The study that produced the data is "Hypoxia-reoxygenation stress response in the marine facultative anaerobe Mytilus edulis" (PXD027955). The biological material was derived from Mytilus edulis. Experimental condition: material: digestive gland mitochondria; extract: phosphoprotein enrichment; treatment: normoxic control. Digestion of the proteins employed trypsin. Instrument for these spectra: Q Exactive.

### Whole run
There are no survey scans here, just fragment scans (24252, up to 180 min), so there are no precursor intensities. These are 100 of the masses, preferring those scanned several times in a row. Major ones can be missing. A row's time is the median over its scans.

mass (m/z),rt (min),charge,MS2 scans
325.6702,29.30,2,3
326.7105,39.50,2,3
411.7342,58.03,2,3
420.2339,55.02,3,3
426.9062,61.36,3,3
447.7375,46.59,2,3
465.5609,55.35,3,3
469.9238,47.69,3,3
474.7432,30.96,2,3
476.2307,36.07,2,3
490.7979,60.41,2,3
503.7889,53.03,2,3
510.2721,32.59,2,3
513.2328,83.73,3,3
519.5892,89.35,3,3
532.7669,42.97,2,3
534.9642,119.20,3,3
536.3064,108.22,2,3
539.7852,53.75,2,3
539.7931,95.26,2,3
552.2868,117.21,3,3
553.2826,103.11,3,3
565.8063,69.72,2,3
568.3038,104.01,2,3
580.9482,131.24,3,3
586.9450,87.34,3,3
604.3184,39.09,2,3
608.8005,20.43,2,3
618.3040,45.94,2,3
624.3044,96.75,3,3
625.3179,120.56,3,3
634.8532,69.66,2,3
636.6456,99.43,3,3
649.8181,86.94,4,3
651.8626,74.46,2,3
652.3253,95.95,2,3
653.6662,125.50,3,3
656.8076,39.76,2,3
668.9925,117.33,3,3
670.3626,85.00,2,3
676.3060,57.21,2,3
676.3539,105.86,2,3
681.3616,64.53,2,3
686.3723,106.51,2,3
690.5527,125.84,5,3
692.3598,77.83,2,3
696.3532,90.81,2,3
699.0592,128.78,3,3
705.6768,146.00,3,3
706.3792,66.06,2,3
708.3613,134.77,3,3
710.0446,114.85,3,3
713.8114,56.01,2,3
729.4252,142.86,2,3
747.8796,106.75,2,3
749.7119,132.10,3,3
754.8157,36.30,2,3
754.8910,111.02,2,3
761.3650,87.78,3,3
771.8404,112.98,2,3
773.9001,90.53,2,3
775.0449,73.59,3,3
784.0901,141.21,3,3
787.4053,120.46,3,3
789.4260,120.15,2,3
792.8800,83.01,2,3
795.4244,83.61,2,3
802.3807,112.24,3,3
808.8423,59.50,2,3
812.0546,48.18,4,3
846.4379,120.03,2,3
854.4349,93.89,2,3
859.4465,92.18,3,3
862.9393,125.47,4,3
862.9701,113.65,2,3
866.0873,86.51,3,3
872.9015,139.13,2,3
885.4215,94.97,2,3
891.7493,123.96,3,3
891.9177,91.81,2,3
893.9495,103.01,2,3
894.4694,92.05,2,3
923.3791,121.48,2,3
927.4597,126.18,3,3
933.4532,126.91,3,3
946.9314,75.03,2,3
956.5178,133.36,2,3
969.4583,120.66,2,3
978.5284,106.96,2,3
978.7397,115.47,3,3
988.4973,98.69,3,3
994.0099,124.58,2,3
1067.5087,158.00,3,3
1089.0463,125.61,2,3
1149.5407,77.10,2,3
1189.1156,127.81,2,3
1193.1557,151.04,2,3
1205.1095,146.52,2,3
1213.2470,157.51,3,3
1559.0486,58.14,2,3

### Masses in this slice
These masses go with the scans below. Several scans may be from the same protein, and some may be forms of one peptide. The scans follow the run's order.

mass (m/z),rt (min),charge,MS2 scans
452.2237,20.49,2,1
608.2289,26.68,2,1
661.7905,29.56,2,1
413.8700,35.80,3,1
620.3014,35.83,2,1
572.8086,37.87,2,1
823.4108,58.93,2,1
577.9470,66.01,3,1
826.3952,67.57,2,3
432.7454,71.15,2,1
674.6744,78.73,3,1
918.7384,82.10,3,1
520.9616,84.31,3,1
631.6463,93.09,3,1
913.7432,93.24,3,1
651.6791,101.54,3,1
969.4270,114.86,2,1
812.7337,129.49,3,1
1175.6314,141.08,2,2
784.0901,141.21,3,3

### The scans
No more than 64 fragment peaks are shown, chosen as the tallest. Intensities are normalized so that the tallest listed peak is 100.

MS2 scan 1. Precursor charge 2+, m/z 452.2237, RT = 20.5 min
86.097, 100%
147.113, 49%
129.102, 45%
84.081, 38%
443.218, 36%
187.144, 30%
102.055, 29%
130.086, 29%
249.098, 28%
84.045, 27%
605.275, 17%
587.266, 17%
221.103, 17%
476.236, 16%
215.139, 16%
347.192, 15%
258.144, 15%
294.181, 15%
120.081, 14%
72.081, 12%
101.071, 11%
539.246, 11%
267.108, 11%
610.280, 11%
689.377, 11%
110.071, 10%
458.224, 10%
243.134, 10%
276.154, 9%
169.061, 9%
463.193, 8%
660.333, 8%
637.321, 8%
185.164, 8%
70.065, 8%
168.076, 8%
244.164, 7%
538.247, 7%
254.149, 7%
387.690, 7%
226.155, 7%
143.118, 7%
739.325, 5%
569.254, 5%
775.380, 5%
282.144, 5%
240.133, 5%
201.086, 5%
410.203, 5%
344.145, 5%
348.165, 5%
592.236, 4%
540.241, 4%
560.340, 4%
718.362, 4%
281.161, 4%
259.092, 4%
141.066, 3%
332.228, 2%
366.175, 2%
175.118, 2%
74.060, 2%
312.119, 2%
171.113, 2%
ID: QGLEEAEK [99%]
Labelled peaks:
- 84.05: imm E-H2O
- 84.08: imm K-NH3
- 86.10: imm L/I
- 101.07: a1
- 102.06: imm E
- 129.10: y1-H2O
- 130.09: y1-NH3
- 143.12: GL-CO internal
- 147.11: y1
- 168.08: b2-H2O
- 169.06: b2-NH3
- 171.11: GL internal
- 201.09: EA internal
- 215.14: LE-CO internal
- 243.13: LE internal
- 258.14: y2-H2O
- 259.09: EE internal
- 276.15: y2
- 281.16: b3-H2O
- 282.14: b3-NH3
- 347.19: y3
- 410.20: b4-H2O
- 443.22: parent-H2O++
- 458.22: y4-H2O
- 476.24: y4
- 539.25: b5-H2O
- 587.27: y5-H2O
- 605.28: y5
- 610.28: b6-H2O
- 718.36: y6
- 739.33: b7-H2O
- 775.38: y7

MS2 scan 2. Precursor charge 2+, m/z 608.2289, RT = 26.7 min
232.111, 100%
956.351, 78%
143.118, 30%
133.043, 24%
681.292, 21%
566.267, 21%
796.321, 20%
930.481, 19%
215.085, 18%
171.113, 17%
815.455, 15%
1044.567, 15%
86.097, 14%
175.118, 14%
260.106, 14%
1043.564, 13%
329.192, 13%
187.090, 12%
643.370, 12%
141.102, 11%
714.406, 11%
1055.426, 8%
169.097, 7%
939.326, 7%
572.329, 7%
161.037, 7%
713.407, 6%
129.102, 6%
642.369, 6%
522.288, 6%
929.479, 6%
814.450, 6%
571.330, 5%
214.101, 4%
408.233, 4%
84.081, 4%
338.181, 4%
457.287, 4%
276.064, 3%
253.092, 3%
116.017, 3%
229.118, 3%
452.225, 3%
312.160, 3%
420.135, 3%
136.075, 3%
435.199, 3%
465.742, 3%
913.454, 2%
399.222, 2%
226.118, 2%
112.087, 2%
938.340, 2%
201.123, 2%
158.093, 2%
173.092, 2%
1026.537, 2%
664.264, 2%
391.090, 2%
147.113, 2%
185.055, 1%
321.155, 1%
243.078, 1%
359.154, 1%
ID: C[+57.0215]VC[+57.0215]DDNNYR [99%]
Labelled peaks:
- 112.09: imm R-NH3
- 133.04: a1
- 136.08: imm Y
- 158.09: y1-NH3
- 175.12: y1
- 232.11: a2
- 260.11: b2
- 276.06: C[+57.0215]D internal
- 321.16: y2-NH3
- 338.18: y2
- 391.09: C[+57.0215]DD internal
- 420.14: b3
- 435.20: y3-NH3
- 452.23: y3
- 566.27: y4
- 664.26: y5-NH3
- 681.29: y5
- 796.32: y6
- 938.34: y7-H2O
- 939.33: y7-NH3
- 956.35: y7
- 1055.43: y8

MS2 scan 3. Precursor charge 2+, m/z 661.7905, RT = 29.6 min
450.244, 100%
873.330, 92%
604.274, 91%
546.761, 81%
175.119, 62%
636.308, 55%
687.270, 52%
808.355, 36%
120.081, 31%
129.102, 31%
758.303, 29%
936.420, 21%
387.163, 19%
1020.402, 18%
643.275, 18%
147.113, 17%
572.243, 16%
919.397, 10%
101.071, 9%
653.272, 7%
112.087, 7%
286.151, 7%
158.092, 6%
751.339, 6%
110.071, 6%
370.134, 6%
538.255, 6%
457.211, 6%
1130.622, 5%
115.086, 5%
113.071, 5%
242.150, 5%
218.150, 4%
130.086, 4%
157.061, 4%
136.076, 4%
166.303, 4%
ID: DDRQGDADFQR [99%]
Labelled peaks:
- 101.07: imm Q
- 112.09: imm R-NH3
- 120.08: imm F
- 158.09: y1-NH3
- 175.12: y1
- 286.15: y2-NH3
- 370.13: b3-NH3
- 387.16: b3
- 450.24: y3
- 457.21: DRQG internal
- 538.26: y9-NH3++
- 546.76: y9++
- 572.24: b5
- 604.27: y10++
- 636.31: y5
- 653.27: parent-NH3++
- 687.27: b6
- 751.34: y6
- 758.30: b7
- 808.36: y7
- 873.33: b8
- 919.40: y8-NH3
- 936.42: y8
- 1020.40: b9

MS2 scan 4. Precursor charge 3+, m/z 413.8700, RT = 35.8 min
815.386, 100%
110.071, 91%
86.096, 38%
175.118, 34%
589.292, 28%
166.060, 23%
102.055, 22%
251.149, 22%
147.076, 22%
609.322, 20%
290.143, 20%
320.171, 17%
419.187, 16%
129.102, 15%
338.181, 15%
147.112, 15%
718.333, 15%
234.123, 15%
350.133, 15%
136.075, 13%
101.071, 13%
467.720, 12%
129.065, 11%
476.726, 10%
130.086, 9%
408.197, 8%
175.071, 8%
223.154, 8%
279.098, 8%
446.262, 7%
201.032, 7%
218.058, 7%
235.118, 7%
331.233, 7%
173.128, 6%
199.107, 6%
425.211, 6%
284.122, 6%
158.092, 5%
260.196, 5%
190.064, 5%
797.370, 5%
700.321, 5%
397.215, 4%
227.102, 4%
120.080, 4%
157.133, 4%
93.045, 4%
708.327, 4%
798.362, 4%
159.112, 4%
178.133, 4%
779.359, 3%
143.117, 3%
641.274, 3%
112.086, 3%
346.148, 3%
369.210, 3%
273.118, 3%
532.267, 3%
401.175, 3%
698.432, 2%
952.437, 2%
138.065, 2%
ID: SSIHPEGLEDR [99%]
Labelled peaks:
- 86.10: imm L/I
- 102.06: imm E
- 110.07: imm H
- 112.09: imm R-NH3
- 147.08: a2
- 158.09: y1-NH3
- 175.07: b2
- 175.12: y1
- 199.11: PE-CO internal
- 223.15: IH-CO internal
- 227.10: PE internal
- 235.12: HP internal
- 251.15: IH internal
- 273.12: y2-NH3
- 284.12: PEG internal
- 290.14: y2
- 320.17: SIH-H2O internal
- 338.18: SIH internal
- 397.22: a4
- 401.18: y3-H2O
- 408.20: y7++
- 419.19: y3
- 425.21: b4
- 467.72: y8-H2O++
- 476.73: y8++
- 532.27: y4
- 589.29: y5
- 641.27: PEGLED internal
- 700.32: y6-H2O
- 708.33: b7
- 718.33: y6
- 797.37: y7-H2O
- 798.36: y7-NH3
- 815.39: y7
- 952.44: y8

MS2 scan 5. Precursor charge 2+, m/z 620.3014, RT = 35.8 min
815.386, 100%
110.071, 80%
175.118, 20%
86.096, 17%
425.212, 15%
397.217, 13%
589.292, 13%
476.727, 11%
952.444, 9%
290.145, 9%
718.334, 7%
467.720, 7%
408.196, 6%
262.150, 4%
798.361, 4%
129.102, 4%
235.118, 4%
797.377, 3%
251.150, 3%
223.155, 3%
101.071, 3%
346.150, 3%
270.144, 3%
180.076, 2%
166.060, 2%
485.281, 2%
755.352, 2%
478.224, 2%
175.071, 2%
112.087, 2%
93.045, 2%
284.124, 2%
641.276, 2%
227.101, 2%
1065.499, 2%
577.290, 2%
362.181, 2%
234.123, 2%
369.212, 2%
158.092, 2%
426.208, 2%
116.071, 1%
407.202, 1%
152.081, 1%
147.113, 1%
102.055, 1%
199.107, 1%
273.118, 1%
The same neutral mass as scan 4, in a different charge state and at about the same time. Shared peaks include scan 4's y1, y2, y5, y6, y7, y7++, y8 and y8++.
ID: SSIHPEGLEDR [99%]
Labelled peaks:
- 86.10: imm L/I
- 102.06: imm E
- 110.07: imm H
- 112.09: imm R-NH3
- 158.09: y1-NH3
- 175.07: b2
- 175.12: y1
- 199.11: PE-CO internal
- 223.16: IH-CO internal
- 227.10: PE internal
- 235.12: HP internal
- 251.15: IH internal
- 270.14: b3-H2O
- 273.12: y2-NH3
- 284.12: PEG internal
- 290.15: y2
- 397.22: a4
- 407.20: b4-H2O
- 408.20: y7++
- 425.21: b4
- 467.72: y8-H2O++
- 476.73: y8++
- 589.29: y5
- 641.28: PEGLED internal
- 718.33: y6
- 797.38: y7-H2O
- 798.36: y7-NH3
- 815.39: y7
- 952.44: y8

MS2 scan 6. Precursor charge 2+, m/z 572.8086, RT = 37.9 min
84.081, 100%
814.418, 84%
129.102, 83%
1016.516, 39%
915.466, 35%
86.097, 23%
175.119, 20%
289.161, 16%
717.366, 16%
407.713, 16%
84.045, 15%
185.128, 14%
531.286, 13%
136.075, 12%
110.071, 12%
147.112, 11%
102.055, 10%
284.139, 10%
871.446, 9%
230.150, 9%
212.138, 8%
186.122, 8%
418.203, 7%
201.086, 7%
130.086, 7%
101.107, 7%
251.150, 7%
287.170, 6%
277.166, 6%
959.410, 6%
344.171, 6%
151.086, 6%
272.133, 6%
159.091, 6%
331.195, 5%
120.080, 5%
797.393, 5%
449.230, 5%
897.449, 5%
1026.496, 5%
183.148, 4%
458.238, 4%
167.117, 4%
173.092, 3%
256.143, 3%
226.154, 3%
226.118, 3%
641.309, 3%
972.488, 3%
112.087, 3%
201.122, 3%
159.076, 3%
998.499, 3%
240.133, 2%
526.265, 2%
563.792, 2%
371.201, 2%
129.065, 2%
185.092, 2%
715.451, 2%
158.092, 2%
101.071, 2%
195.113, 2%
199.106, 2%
ID: KTTPWLENR [99%]
Labelled peaks:
- 84.05: imm E-H2O
- 84.08: imm K-NH3
- 86.10: imm L/I
- 101.11: a1
- 102.06: imm E
- 112.09: imm R-NH3
- 158.09: y1-NH3
- 159.09: imm W
- 175.12: y1
- 199.11: TP internal
- 212.14: b2-H2O
- 230.15: b2
- 256.14: PW-CO internal
- 272.13: y2-NH3
- 284.14: PW internal
- 289.16: y2
- 331.20: b3
- 407.71: y6++
- 418.20: y3
- 449.23: y7-H2O++
- 458.24: y7++
- 526.27: PWLE internal
- 531.29: y4
- 717.37: y5
- 797.39: y6-NH3
- 814.42: y6
- 897.45: y7-H2O
- 915.47: y7
- 998.50: y8-H2O
- 1016.52: y8

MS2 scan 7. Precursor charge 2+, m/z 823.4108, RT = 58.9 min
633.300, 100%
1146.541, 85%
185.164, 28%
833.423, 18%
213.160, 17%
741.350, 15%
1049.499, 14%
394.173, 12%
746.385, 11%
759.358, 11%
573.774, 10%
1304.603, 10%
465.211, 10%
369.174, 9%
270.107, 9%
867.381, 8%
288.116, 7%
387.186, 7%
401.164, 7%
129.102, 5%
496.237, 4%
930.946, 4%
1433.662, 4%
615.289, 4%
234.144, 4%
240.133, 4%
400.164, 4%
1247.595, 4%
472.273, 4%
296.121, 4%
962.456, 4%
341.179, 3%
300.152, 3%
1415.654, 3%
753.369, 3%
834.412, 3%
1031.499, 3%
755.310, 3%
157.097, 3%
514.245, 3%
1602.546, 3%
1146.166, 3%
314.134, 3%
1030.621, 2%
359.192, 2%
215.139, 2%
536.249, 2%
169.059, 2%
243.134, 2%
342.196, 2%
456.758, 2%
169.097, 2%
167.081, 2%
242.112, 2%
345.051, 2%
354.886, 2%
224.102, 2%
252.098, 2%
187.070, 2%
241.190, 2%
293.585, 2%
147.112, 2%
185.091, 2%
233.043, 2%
ID: VIEGTPSESLPAAC[+57.0215]SK [99%]
Labelled peaks:
- 129.10: y1-H2O
- 147.11: y1
- 157.10: PS-CO internal
- 167.08: PS-H2O internal
- 169.06: EG-H2O internal
- 169.10: PA internal
- 185.09: PS internal
- 185.16: a2
- 187.07: EG internal
- 213.16: b2
- 215.14: IE-CO internal
- 234.14: y2
- 240.13: PAA internal
- 243.13: IE internal
- 270.11: EGT-H2O internal
- 288.12: EGT internal
- 296.12: PSE-H2O internal
- 300.15: IEG internal
- 314.13: PSE internal
- 342.20: b3
- 394.17: y3
- 400.16: PAAC[+57.0215] internal
- 401.16: PSES internal
- 465.21: y4
- 514.25: PSESL internal
- 536.25: y5
- 573.77: y11++
- 615.29: y6-H2O
- 633.30: y6
- 746.39: y7
- 833.42: y8
- 962.46: y9
- 1049.50: y10
- 1146.54: y11
- 1247.60: y12
- 1304.60: y13
- 1415.65: y14-H2O
- 1433.66: y14

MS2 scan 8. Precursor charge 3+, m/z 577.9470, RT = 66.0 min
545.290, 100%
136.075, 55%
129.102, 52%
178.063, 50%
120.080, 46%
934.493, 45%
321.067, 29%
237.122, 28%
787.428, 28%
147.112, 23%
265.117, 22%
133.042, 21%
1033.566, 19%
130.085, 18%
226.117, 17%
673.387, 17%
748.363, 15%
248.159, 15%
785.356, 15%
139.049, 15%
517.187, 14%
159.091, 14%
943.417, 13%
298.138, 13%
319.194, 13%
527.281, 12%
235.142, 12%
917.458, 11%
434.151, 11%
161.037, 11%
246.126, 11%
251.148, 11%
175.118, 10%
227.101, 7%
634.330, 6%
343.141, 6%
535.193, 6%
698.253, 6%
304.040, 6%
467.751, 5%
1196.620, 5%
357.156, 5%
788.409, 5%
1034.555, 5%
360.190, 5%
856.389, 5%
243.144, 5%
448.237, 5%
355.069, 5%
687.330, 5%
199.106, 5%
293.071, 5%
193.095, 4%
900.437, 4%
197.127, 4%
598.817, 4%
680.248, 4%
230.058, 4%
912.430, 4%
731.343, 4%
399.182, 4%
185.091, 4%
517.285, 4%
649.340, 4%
ID: not identified

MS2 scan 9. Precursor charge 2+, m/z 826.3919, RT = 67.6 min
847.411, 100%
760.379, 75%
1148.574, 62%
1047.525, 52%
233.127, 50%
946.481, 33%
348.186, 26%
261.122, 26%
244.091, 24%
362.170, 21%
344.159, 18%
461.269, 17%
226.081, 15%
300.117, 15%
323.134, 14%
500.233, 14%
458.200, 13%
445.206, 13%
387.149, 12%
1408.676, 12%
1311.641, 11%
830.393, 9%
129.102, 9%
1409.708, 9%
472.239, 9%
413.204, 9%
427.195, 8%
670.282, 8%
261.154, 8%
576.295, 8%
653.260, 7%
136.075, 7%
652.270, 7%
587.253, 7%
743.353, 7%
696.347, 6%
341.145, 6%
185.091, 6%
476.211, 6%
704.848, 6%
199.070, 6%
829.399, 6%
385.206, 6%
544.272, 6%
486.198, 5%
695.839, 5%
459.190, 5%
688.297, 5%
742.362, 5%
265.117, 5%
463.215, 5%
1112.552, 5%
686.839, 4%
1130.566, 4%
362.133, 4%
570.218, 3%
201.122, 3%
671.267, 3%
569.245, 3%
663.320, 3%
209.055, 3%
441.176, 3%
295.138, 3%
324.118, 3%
ID: ENPYTTVSPSDISNK [99%]
Labelled peaks:
- 129.10: y1-H2O
- 136.08: imm Y
- 185.09: SP internal
- 201.12: TV internal
- 226.08: b2-H2O
- 233.13: PY-CO internal
- 244.09: b2
- 261.12: PY internal
- 261.15: y2
- 265.12: YT internal
- 300.12: PSD internal
- 323.13: b3-H2O
- 324.12: b3-NH3
- 341.15: b3
- 344.16: PYT-H2O internal
- 348.19: y3
- 362.17: PYT internal
- 385.21: TVSP internal
- 387.15: SPSD internal
- 413.20: PSDI internal
- 461.27: y4
- 463.22: PYTT internal
- 476.21: NPYT internal
- 486.20: b4-H2O
- 500.23: PSDIS internal
- 576.30: y5
- 688.30: b6-H2O
- 695.84: y13-H2O++
- 696.35: y13-H2O++ iso1
- 704.85: y13++
- 742.36: y7-H2O
- 743.35: y7-NH3
- 760.38: y7
- 829.40: y8-H2O
- 847.41: y8
- 946.48: y9
- 1047.53: y10
- 1130.57: y11-H2O
- 1148.57: y11
- 1311.64: y12
- 1408.68: y13

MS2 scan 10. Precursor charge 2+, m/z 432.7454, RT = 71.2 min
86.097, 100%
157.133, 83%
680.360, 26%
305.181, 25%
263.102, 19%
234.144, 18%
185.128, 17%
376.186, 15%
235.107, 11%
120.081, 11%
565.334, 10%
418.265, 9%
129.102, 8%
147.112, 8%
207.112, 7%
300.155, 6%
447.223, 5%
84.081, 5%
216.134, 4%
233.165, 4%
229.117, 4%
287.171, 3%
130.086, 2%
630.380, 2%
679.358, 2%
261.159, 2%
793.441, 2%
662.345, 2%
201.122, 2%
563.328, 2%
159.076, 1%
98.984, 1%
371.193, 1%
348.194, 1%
ID: ALDFIASK [99%]
Labelled peaks:
- 84.08: imm K-NH3
- 86.10: imm L/I
- 120.08: imm F
- 129.10: y1-H2O
- 130.09: y1-NH3
- 147.11: y1
- 157.13: a2
- 159.08: AS internal
- 185.13: b2
- 201.12: y4-NH3++
- 216.13: y2-H2O
- 229.12: LD internal
- 233.17: FI-CO internal
- 234.14: y2
- 235.11: DF-CO internal
- 261.16: FI internal
- 263.10: DF internal
- 287.17: y3-H2O
- 300.16: b3
- 305.18: y3
- 376.19: LDF internal
- 418.27: y4
- 447.22: b4
- 565.33: y5
- 662.35: y6-H2O
- 680.36: y6
- 793.44: y7

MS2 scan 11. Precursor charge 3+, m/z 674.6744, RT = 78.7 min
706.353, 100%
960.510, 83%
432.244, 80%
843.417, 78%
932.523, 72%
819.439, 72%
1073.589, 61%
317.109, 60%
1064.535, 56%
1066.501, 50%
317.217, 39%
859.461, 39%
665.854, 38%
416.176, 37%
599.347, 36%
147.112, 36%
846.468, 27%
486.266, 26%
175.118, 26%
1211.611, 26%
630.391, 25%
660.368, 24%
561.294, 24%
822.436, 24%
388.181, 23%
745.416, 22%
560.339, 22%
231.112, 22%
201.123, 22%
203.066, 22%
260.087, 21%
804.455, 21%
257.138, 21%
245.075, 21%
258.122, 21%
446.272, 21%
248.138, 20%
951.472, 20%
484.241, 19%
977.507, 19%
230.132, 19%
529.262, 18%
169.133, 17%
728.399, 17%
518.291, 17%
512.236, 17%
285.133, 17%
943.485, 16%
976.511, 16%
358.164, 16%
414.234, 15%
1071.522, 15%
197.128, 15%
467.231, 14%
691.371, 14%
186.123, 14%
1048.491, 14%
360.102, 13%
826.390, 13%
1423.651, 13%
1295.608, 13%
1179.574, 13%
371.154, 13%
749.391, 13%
ID: KAGTQIEDIDEDFKN[+0.9840]GLK [98%]
Labelled peaks:
- 147.11: y1
- 317.22: y3
- 360.10: DED internal
- 414.23: y4-H2O
- 432.24: y4
- 467.23: y8-H2O++
- 486.27: b5
- 560.34: y5
- 599.35: b6
- 728.40: b7
- 822.44: y7
- 826.39: b8-NH3
- 843.42: b8
- 951.47: y8
- 1048.49: y9-H2O
- 1066.50: y9
- 1071.52: b10
- 1179.57: y10
- 1423.65: y12

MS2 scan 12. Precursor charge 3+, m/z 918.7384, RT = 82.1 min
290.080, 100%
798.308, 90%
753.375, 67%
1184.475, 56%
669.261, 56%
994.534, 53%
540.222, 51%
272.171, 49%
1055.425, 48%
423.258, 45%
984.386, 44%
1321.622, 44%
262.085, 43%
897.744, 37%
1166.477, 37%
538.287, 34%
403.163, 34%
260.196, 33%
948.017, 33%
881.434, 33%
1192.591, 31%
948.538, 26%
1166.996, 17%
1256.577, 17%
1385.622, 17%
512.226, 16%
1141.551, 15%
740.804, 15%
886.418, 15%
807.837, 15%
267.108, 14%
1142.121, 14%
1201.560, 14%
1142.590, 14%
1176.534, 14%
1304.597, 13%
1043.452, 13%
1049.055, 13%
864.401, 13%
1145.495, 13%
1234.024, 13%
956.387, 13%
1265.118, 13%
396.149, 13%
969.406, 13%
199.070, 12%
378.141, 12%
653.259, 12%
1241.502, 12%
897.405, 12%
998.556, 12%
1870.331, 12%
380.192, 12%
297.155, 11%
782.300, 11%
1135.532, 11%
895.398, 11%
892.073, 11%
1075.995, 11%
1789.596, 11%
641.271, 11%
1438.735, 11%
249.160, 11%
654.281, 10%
ID: C[+57.0215]EIHEEWAEGKEDM[+15.9949]LQSQDYLK [99%]
Labelled peaks:
- 260.20: y2
- 262.09: a2
- 267.11: HE internal
- 290.08: b2
- 378.14: HEE-H2O internal
- 380.19: EIH internal
- 396.15: HEE internal
- 403.16: b3
- 423.26: y3
- 512.23: a4
- 538.29: y4
- 540.22: b4
- 641.27: a5
- 669.26: b5
- 740.80: b12-H2O++
- 753.38: y6
- 798.31: b6
- 864.40: y7-NH3
- 881.43: y7
- 897.41: parent-CH4SO+++
- 897.74: parent-CH4SO+++ iso1
- 956.39: a7
- 984.39: b7
- 1055.43: b8
- 1141.55: y9
- 1166.48: b19++
- 1176.53: y19++
- 1184.48: b9
- 1241.50: b10
- 1256.58: y10
- 1321.62: y11-CH4SO
- 1385.62: y11

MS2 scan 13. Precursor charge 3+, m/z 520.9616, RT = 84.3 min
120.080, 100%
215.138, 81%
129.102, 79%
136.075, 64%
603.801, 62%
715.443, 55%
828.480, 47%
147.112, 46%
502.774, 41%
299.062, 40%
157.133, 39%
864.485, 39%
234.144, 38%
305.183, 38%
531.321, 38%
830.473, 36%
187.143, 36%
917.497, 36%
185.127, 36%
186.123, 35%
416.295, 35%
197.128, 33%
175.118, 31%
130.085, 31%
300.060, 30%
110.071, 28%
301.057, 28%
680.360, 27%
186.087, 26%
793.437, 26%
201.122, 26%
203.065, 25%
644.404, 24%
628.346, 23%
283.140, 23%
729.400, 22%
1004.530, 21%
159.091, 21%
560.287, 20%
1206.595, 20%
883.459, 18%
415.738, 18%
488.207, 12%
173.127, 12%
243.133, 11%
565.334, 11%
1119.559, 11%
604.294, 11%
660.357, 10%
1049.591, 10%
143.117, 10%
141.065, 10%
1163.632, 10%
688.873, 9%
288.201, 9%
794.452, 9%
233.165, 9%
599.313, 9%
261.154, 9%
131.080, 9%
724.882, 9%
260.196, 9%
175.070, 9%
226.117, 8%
Against scan 10, the neutral mass is about 696.39 Da heavier. Shared peaks include that scan's y1, y2, y3, y5, y6 and y7.
ID: IANVNK[+57.0215]ALDFIASK [75%]; alternatively another sequence or form [25%]
Labelled peaks:
- 120.08: imm F
- 129.10: y1-H2O
- 130.09: y1-NH3
- 147.11: y1
- 157.13: a2
- 185.13: b2
- 201.12: y4-NH3++
- 234.14: y2
- 305.18: y3
- 565.33: y5
- 680.36: y6
- 688.87: y12++
- 793.44: y7
- 864.49: y8
- 1049.59: y9
- 1163.63: y10

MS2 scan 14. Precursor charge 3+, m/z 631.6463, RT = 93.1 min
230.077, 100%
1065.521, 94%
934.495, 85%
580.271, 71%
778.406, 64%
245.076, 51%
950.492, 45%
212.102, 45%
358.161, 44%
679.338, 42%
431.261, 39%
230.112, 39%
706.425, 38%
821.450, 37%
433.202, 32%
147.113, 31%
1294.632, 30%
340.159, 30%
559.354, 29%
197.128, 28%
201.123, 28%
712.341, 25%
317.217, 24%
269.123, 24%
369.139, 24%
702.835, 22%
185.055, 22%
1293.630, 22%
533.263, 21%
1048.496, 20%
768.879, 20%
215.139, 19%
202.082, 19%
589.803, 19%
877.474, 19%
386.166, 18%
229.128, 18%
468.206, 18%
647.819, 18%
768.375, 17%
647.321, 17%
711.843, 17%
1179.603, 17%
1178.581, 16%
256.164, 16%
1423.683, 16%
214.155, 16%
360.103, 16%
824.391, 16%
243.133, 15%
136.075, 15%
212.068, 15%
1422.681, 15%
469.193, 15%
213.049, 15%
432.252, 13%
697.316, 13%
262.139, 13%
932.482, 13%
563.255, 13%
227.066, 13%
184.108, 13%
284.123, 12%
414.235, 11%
Against scan 11, this peptide measures about 129.08 Da lighter. Shared peaks include scan 11's y1 and y3. Moved by the same mass: scan 11's y5 to 431.26 (y4 here).
ID: AGTQIEDIDEDFKNGLK [99%]
Labelled peaks:
- 147.11: y1
- 212.10: b3-H2O
- 230.11: b3
- 317.22: y3
- 340.16: b4-H2O
- 358.16: IED internal
- 360.10: DED internal
- 414.24: y4-NH3
- 431.26: y4
- 533.26: y9++
- 559.35: y5
- 589.80: y10++
- 647.32: y11++
- 647.82: y11++ iso1
- 697.32: b7-H2O
- 702.84: y12-H2O++
- 706.43: y6
- 711.84: y12++
- 712.34: y12++ iso1
- 768.38: y13++
- 768.88: y13++ iso1
- 821.45: y7
- 932.48: y8-H2O
- 950.49: y8
- 1048.50: y9-NH3
- 1065.52: y9
- 1293.63: y11
- 1294.63: y11 iso1
- 1422.68: y12
- 1423.68: y12 iso1

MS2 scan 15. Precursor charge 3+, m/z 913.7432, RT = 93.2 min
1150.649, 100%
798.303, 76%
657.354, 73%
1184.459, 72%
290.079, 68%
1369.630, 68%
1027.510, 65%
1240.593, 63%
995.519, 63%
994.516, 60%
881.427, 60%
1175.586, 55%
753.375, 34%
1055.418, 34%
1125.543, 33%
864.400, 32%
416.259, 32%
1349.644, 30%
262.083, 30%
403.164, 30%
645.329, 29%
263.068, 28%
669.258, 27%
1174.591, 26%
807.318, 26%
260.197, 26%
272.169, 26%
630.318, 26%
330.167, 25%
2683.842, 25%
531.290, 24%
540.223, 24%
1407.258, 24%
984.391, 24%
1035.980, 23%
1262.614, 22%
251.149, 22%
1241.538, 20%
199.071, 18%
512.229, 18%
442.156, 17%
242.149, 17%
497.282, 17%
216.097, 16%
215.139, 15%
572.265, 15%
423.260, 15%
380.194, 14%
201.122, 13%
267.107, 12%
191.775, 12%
ID: C[+57.0215]EIHEEWAEGKEDMLQSQDYLK picked at isotope +1 [99%]
Labelled peaks:
- 216.10: QS internal
- 242.15: LQ internal
- 251.15: IH internal
- 260.20: y2
- 262.08: a2
- 267.11: HE internal
- 290.08: b2
- 380.19: EIH internal
- 403.16: b3
- 423.26: y3
- 512.23: a4
- 540.22: b4
- 669.26: b5
- 753.38: y6
- 798.30: b6
- 807.32: b13++
- 864.40: y7-NH3
- 881.43: y7
- 984.39: b7
- 994.52: y8
- 995.52: y8 iso1
- 1055.42: b8
- 1125.54: y9
- 1184.46: b9
- 1240.59: y10
- 1369.63: y11

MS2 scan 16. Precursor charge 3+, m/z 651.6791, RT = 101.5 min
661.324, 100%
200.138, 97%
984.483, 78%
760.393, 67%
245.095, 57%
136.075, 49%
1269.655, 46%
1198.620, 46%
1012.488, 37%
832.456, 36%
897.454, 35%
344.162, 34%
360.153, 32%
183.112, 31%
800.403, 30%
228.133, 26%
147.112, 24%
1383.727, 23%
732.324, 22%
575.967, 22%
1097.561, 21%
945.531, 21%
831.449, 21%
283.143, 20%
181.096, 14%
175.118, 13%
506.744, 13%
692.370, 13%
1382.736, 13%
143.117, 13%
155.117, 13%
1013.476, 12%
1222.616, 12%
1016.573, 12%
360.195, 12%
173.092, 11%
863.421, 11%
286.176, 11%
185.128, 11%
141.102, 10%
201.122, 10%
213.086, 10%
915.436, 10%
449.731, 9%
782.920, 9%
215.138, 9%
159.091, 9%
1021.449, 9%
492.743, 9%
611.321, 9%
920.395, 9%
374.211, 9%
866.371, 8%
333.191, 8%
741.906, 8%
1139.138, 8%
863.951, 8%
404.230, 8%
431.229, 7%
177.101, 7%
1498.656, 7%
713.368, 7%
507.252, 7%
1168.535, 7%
ID: NLPM[+15.9949]VLATISHVGTEAQR [99%]
Labelled peaks:
- 173.09: AT internal
- 175.12: y1
- 183.11: IS-H2O internal
- 185.13: LA internal
- 200.14: a2
- 201.12: IS internal
- 215.14: TI internal
- 228.13: b2
- 245.10: PM[+15.9949] internal
- 286.18: LAT internal
- 344.16: PM[+15.9949]V internal
- 360.20: M[+15.9949]VL internal
- 374.21: y3
- 431.23: M[+15.9949]VLA internal
- 492.74: y9++
- 575.97: y16+++
- 661.32: y6
- 760.39: y7
- 897.45: y8
- 984.48: y9
- 1097.56: y10
- 1198.62: y11
- 1269.66: y12
- 1382.74: y13

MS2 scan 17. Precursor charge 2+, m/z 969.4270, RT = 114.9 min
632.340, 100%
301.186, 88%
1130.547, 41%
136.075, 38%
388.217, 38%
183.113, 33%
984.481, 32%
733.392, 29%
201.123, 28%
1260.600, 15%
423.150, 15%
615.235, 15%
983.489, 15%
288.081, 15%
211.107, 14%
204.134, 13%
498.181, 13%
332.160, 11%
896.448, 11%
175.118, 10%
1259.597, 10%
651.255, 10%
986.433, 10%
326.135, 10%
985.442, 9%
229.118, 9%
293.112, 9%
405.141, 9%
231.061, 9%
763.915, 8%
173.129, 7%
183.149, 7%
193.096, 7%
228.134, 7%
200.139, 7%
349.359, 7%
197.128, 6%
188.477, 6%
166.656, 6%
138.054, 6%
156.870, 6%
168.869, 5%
ID: EVDDGYEFSYTPFSPGK [99%]
Labelled peaks:
- 136.08: imm Y
- 201.12: a2
- 204.13: y2
- 211.11: b2-H2O
- 229.12: b2
- 231.06: DD internal
- 288.08: DDG internal
- 293.11: YE internal
- 301.19: y3
- 326.14: b3-H2O
- 332.16: PFS internal
- 388.22: y4
- 498.18: b5-H2O
- 632.34: y6
- 733.39: y7
- 896.45: y8
- 983.49: y9
- 1130.55: y10
- 1259.60: y11
- 1260.60: y11 iso1

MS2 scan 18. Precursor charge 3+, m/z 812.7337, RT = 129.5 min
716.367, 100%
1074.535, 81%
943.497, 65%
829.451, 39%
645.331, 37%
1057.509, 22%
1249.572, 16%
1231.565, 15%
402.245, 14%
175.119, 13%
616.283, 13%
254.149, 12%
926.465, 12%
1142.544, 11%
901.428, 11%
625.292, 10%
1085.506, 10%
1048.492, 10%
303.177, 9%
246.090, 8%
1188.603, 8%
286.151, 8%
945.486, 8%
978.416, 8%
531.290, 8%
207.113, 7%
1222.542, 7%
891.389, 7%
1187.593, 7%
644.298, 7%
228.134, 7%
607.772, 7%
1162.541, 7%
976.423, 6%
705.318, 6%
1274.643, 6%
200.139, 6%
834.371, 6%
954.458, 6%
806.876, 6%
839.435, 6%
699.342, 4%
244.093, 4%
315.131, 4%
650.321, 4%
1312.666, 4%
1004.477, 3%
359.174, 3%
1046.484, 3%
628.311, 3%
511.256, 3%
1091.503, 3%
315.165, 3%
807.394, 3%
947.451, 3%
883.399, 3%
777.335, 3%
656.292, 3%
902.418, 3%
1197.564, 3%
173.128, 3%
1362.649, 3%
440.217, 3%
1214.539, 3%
ID: GTLGEADKEFNSIMNLANEVQR [99%]
Labelled peaks:
- 175.12: y1
- 200.14: NL-CO internal
- 228.13: NL internal
- 244.09: NE internal
- 246.09: MN internal
- 254.15: b3-H2O
- 286.15: y2-NH3
- 303.18: y2
- 315.13: ANE internal
- 315.17: ADK internal
- 359.17: IMN internal
- 402.25: y3
- 440.22: b5-H2O
- 511.26: b6-H2O
- 531.29: y4
- 616.28: b12-H2O++
- 625.29: b12++
- 628.31: y5-NH3
- 645.33: y5
- 699.34: y6-NH3
- 716.37: y6
- 829.45: y7
- 901.43: b9
- 926.47: y8-NH3
- 943.50: y8
- 954.46: y16++
- 1048.49: b10
- 1057.51: y9-NH3
- 1074.54: y9
- 1162.54: b11
- 1231.57: b12-H2O
- 1249.57: b12
- 1274.64: y11
- 1362.65: b13

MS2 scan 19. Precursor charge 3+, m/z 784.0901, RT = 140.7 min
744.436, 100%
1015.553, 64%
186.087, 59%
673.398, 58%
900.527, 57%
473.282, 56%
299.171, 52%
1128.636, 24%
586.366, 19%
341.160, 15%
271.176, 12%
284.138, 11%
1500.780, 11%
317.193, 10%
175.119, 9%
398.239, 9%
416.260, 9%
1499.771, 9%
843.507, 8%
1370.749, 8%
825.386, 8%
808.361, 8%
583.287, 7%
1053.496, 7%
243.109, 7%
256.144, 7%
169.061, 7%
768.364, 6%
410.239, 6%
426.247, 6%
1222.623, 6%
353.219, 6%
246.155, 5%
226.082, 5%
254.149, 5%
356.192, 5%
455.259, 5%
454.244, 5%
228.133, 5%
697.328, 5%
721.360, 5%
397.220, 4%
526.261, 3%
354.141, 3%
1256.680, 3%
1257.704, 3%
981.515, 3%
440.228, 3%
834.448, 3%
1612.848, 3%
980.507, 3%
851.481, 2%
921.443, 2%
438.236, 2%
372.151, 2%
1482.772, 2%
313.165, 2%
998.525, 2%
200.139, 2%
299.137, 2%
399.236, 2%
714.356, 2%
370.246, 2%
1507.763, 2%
ID: ANIVGPWIENQLDGVASIGVAAR [99%]
Labelled peaks:
- 169.06: b2-NH3
- 175.12: y1
- 186.09: b2
- 200.14: NI-CO internal
- 228.13: NI internal
- 243.11: NQ internal
- 246.16: y2
- 254.15: VGP internal
- 256.14: PW-CO internal
- 271.18: a3
- 284.14: PW internal
- 299.17: b3
- 317.19: y3
- 341.16: GPW internal
- 354.14: ENQ-H2O internal
- 356.19: NQL internal
- 370.25: a4
- 372.15: ENQ internal
- 397.22: PWI internal
- 398.24: b4
- 399.24: y4-NH3
- 416.26: y4
- 438.24: b5-NH3
- 440.23: VGPW internal
- 454.24: GPWI internal
- 455.26: b5
- 473.28: y5
- 586.37: y6
- 673.40: y7
- 721.36: b7-NH3
- 744.44: y8
- 768.36: PWIENQ internal
- 834.45: b8-NH3
- 843.51: y9
- 851.48: b8
- 900.53: y10
- 998.53: y11-NH3
- 1015.55: y11
- 1128.64: y12
- 1222.62: b11
- 1370.75: y14
- 1499.77: y15
- 1500.78: y15 iso1
- 1507.76: b14
- 1612.85: y16

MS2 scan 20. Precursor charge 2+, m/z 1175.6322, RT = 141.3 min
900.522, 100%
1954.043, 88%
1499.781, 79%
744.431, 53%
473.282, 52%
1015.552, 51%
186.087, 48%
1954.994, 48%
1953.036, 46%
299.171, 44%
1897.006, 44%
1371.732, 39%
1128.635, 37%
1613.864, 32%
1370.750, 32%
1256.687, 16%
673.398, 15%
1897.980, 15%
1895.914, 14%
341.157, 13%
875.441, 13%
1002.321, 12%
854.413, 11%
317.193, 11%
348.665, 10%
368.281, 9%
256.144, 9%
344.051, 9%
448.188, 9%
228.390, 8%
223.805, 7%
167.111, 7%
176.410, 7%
Same neutral mass as scan 19, at another charge. The peaks in common include scan 19's y5, y7, y8, y10, y11, y12, y14 and y15.
ID: ANIVGPWIENQLDGVASIGVAAR [99%]
Labelled peaks:
- 186.09: b2
- 299.17: b3
- 317.19: y3
- 341.16: GPW internal
- 473.28: y5
- 673.40: y7
- 744.43: y8
- 900.52: y10
- 1015.55: y11
- 1128.64: y12
- 1256.69: y13
- 1370.75: y14
- 1499.78: y15
- 1953.04: y19
- 1954.04: y19 iso1

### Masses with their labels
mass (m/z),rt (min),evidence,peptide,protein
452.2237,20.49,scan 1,QGLEEAEK,F-actin cross-linking protein (A0A8S3Q5J1)
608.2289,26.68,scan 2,C[+57.0215]VC[+57.0215]DDNNYR,Integrin beta (A0A8S3UF43)
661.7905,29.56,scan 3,DDRQGDADFQR,F-actin cross-linking protein (A0A8S3Q5J1)
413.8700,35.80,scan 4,SSIHPEGLEDR,Integrin beta (A0A8S3UF43)
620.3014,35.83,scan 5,SSIHPEGLEDR,Integrin beta (A0A8S3UF43)
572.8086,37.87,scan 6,KTTPWLENR,F-actin cross-linking protein (A0A8S3Q5J1)
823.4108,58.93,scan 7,VIEGTPSESLPAAC[+57.0215]SK,Transgelin (A0A8S3UAI8)
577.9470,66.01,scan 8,unassigned,-
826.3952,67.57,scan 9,ENPYTTVSPSDISNK,F-actin cross-linking protein (A0A8S3Q5J1)
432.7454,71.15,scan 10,ALDFIASK,F-actin cross-linking protein (A0A8S3Q5J1)
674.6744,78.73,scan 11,KAGTQIEDIDEDFKN[+0.9840]GLK,F-actin cross-linking protein (A0A8S3Q5J1)
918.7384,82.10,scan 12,C[+57.0215]EIHEEWAEGKEDM[+15.9949]LQSQDYLK,F-actin cross-linking protein (A0A8S3Q5J1)
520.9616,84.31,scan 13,IANVNK[+57.0215]ALDFIASK (uncertain),"F-actin cross-linking protein (A0A8S3Q5J1), if the peptide is right"
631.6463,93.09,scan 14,AGTQIEDIDEDFKNGLK,F-actin cross-linking protein (A0A8S3Q5J1)
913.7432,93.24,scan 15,C[+57.0215]EIHEEWAEGKEDMLQSQDYLK picked at isotope +1,F-actin cross-linking protein (A0A8S3Q5J1)
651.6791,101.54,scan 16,NLPM[+15.9949]VLATISHVGTEAQR,Transgelin (A0A8S3UAI8)
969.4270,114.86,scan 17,EVDDGYEFSYTPFSPGK,FLNA (A0A8S3RF35)
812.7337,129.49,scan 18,GTLGEADKEFNSIMNLANEVQR,F-actin cross-linking protein (A0A8S3Q5J1)
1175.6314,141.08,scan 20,ANIVGPWIENQLDGVASIGVAAR,F-actin cross-linking protein (A0A8S3Q5J1)
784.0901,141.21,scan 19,ANIVGPWIENQLDGVASIGVAAR,F-actin cross-linking protein (A0A8S3Q5J1)

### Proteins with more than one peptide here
- Scans 1, 3, 6, 9, 10, 11, 12, 14, 15, 18, 19 and 20: 10 peptides of F-actin cross-linking protein (MEDL_7186, A0A8S3Q5J1). These scans cover residues 44-61, 93-100, 289-297, 400-421, 492-499, 553-574, 585-599, 635-657 and 780-790 of its 888 residues. Scan 13 may belong here too.
- Scans 2, 4 and 5: 2 peptides of Integrin beta (MEDL_52080, A0A8S3UF43). These scans cover residues 180-190 and 351-359 of its 543 residues.
- Scans 7 and 16: 2 peptides of Transgelin (MEDL_50287, A0A8S3UAI8). These scans cover residues 94-109 and 155-172 of its 431 residues.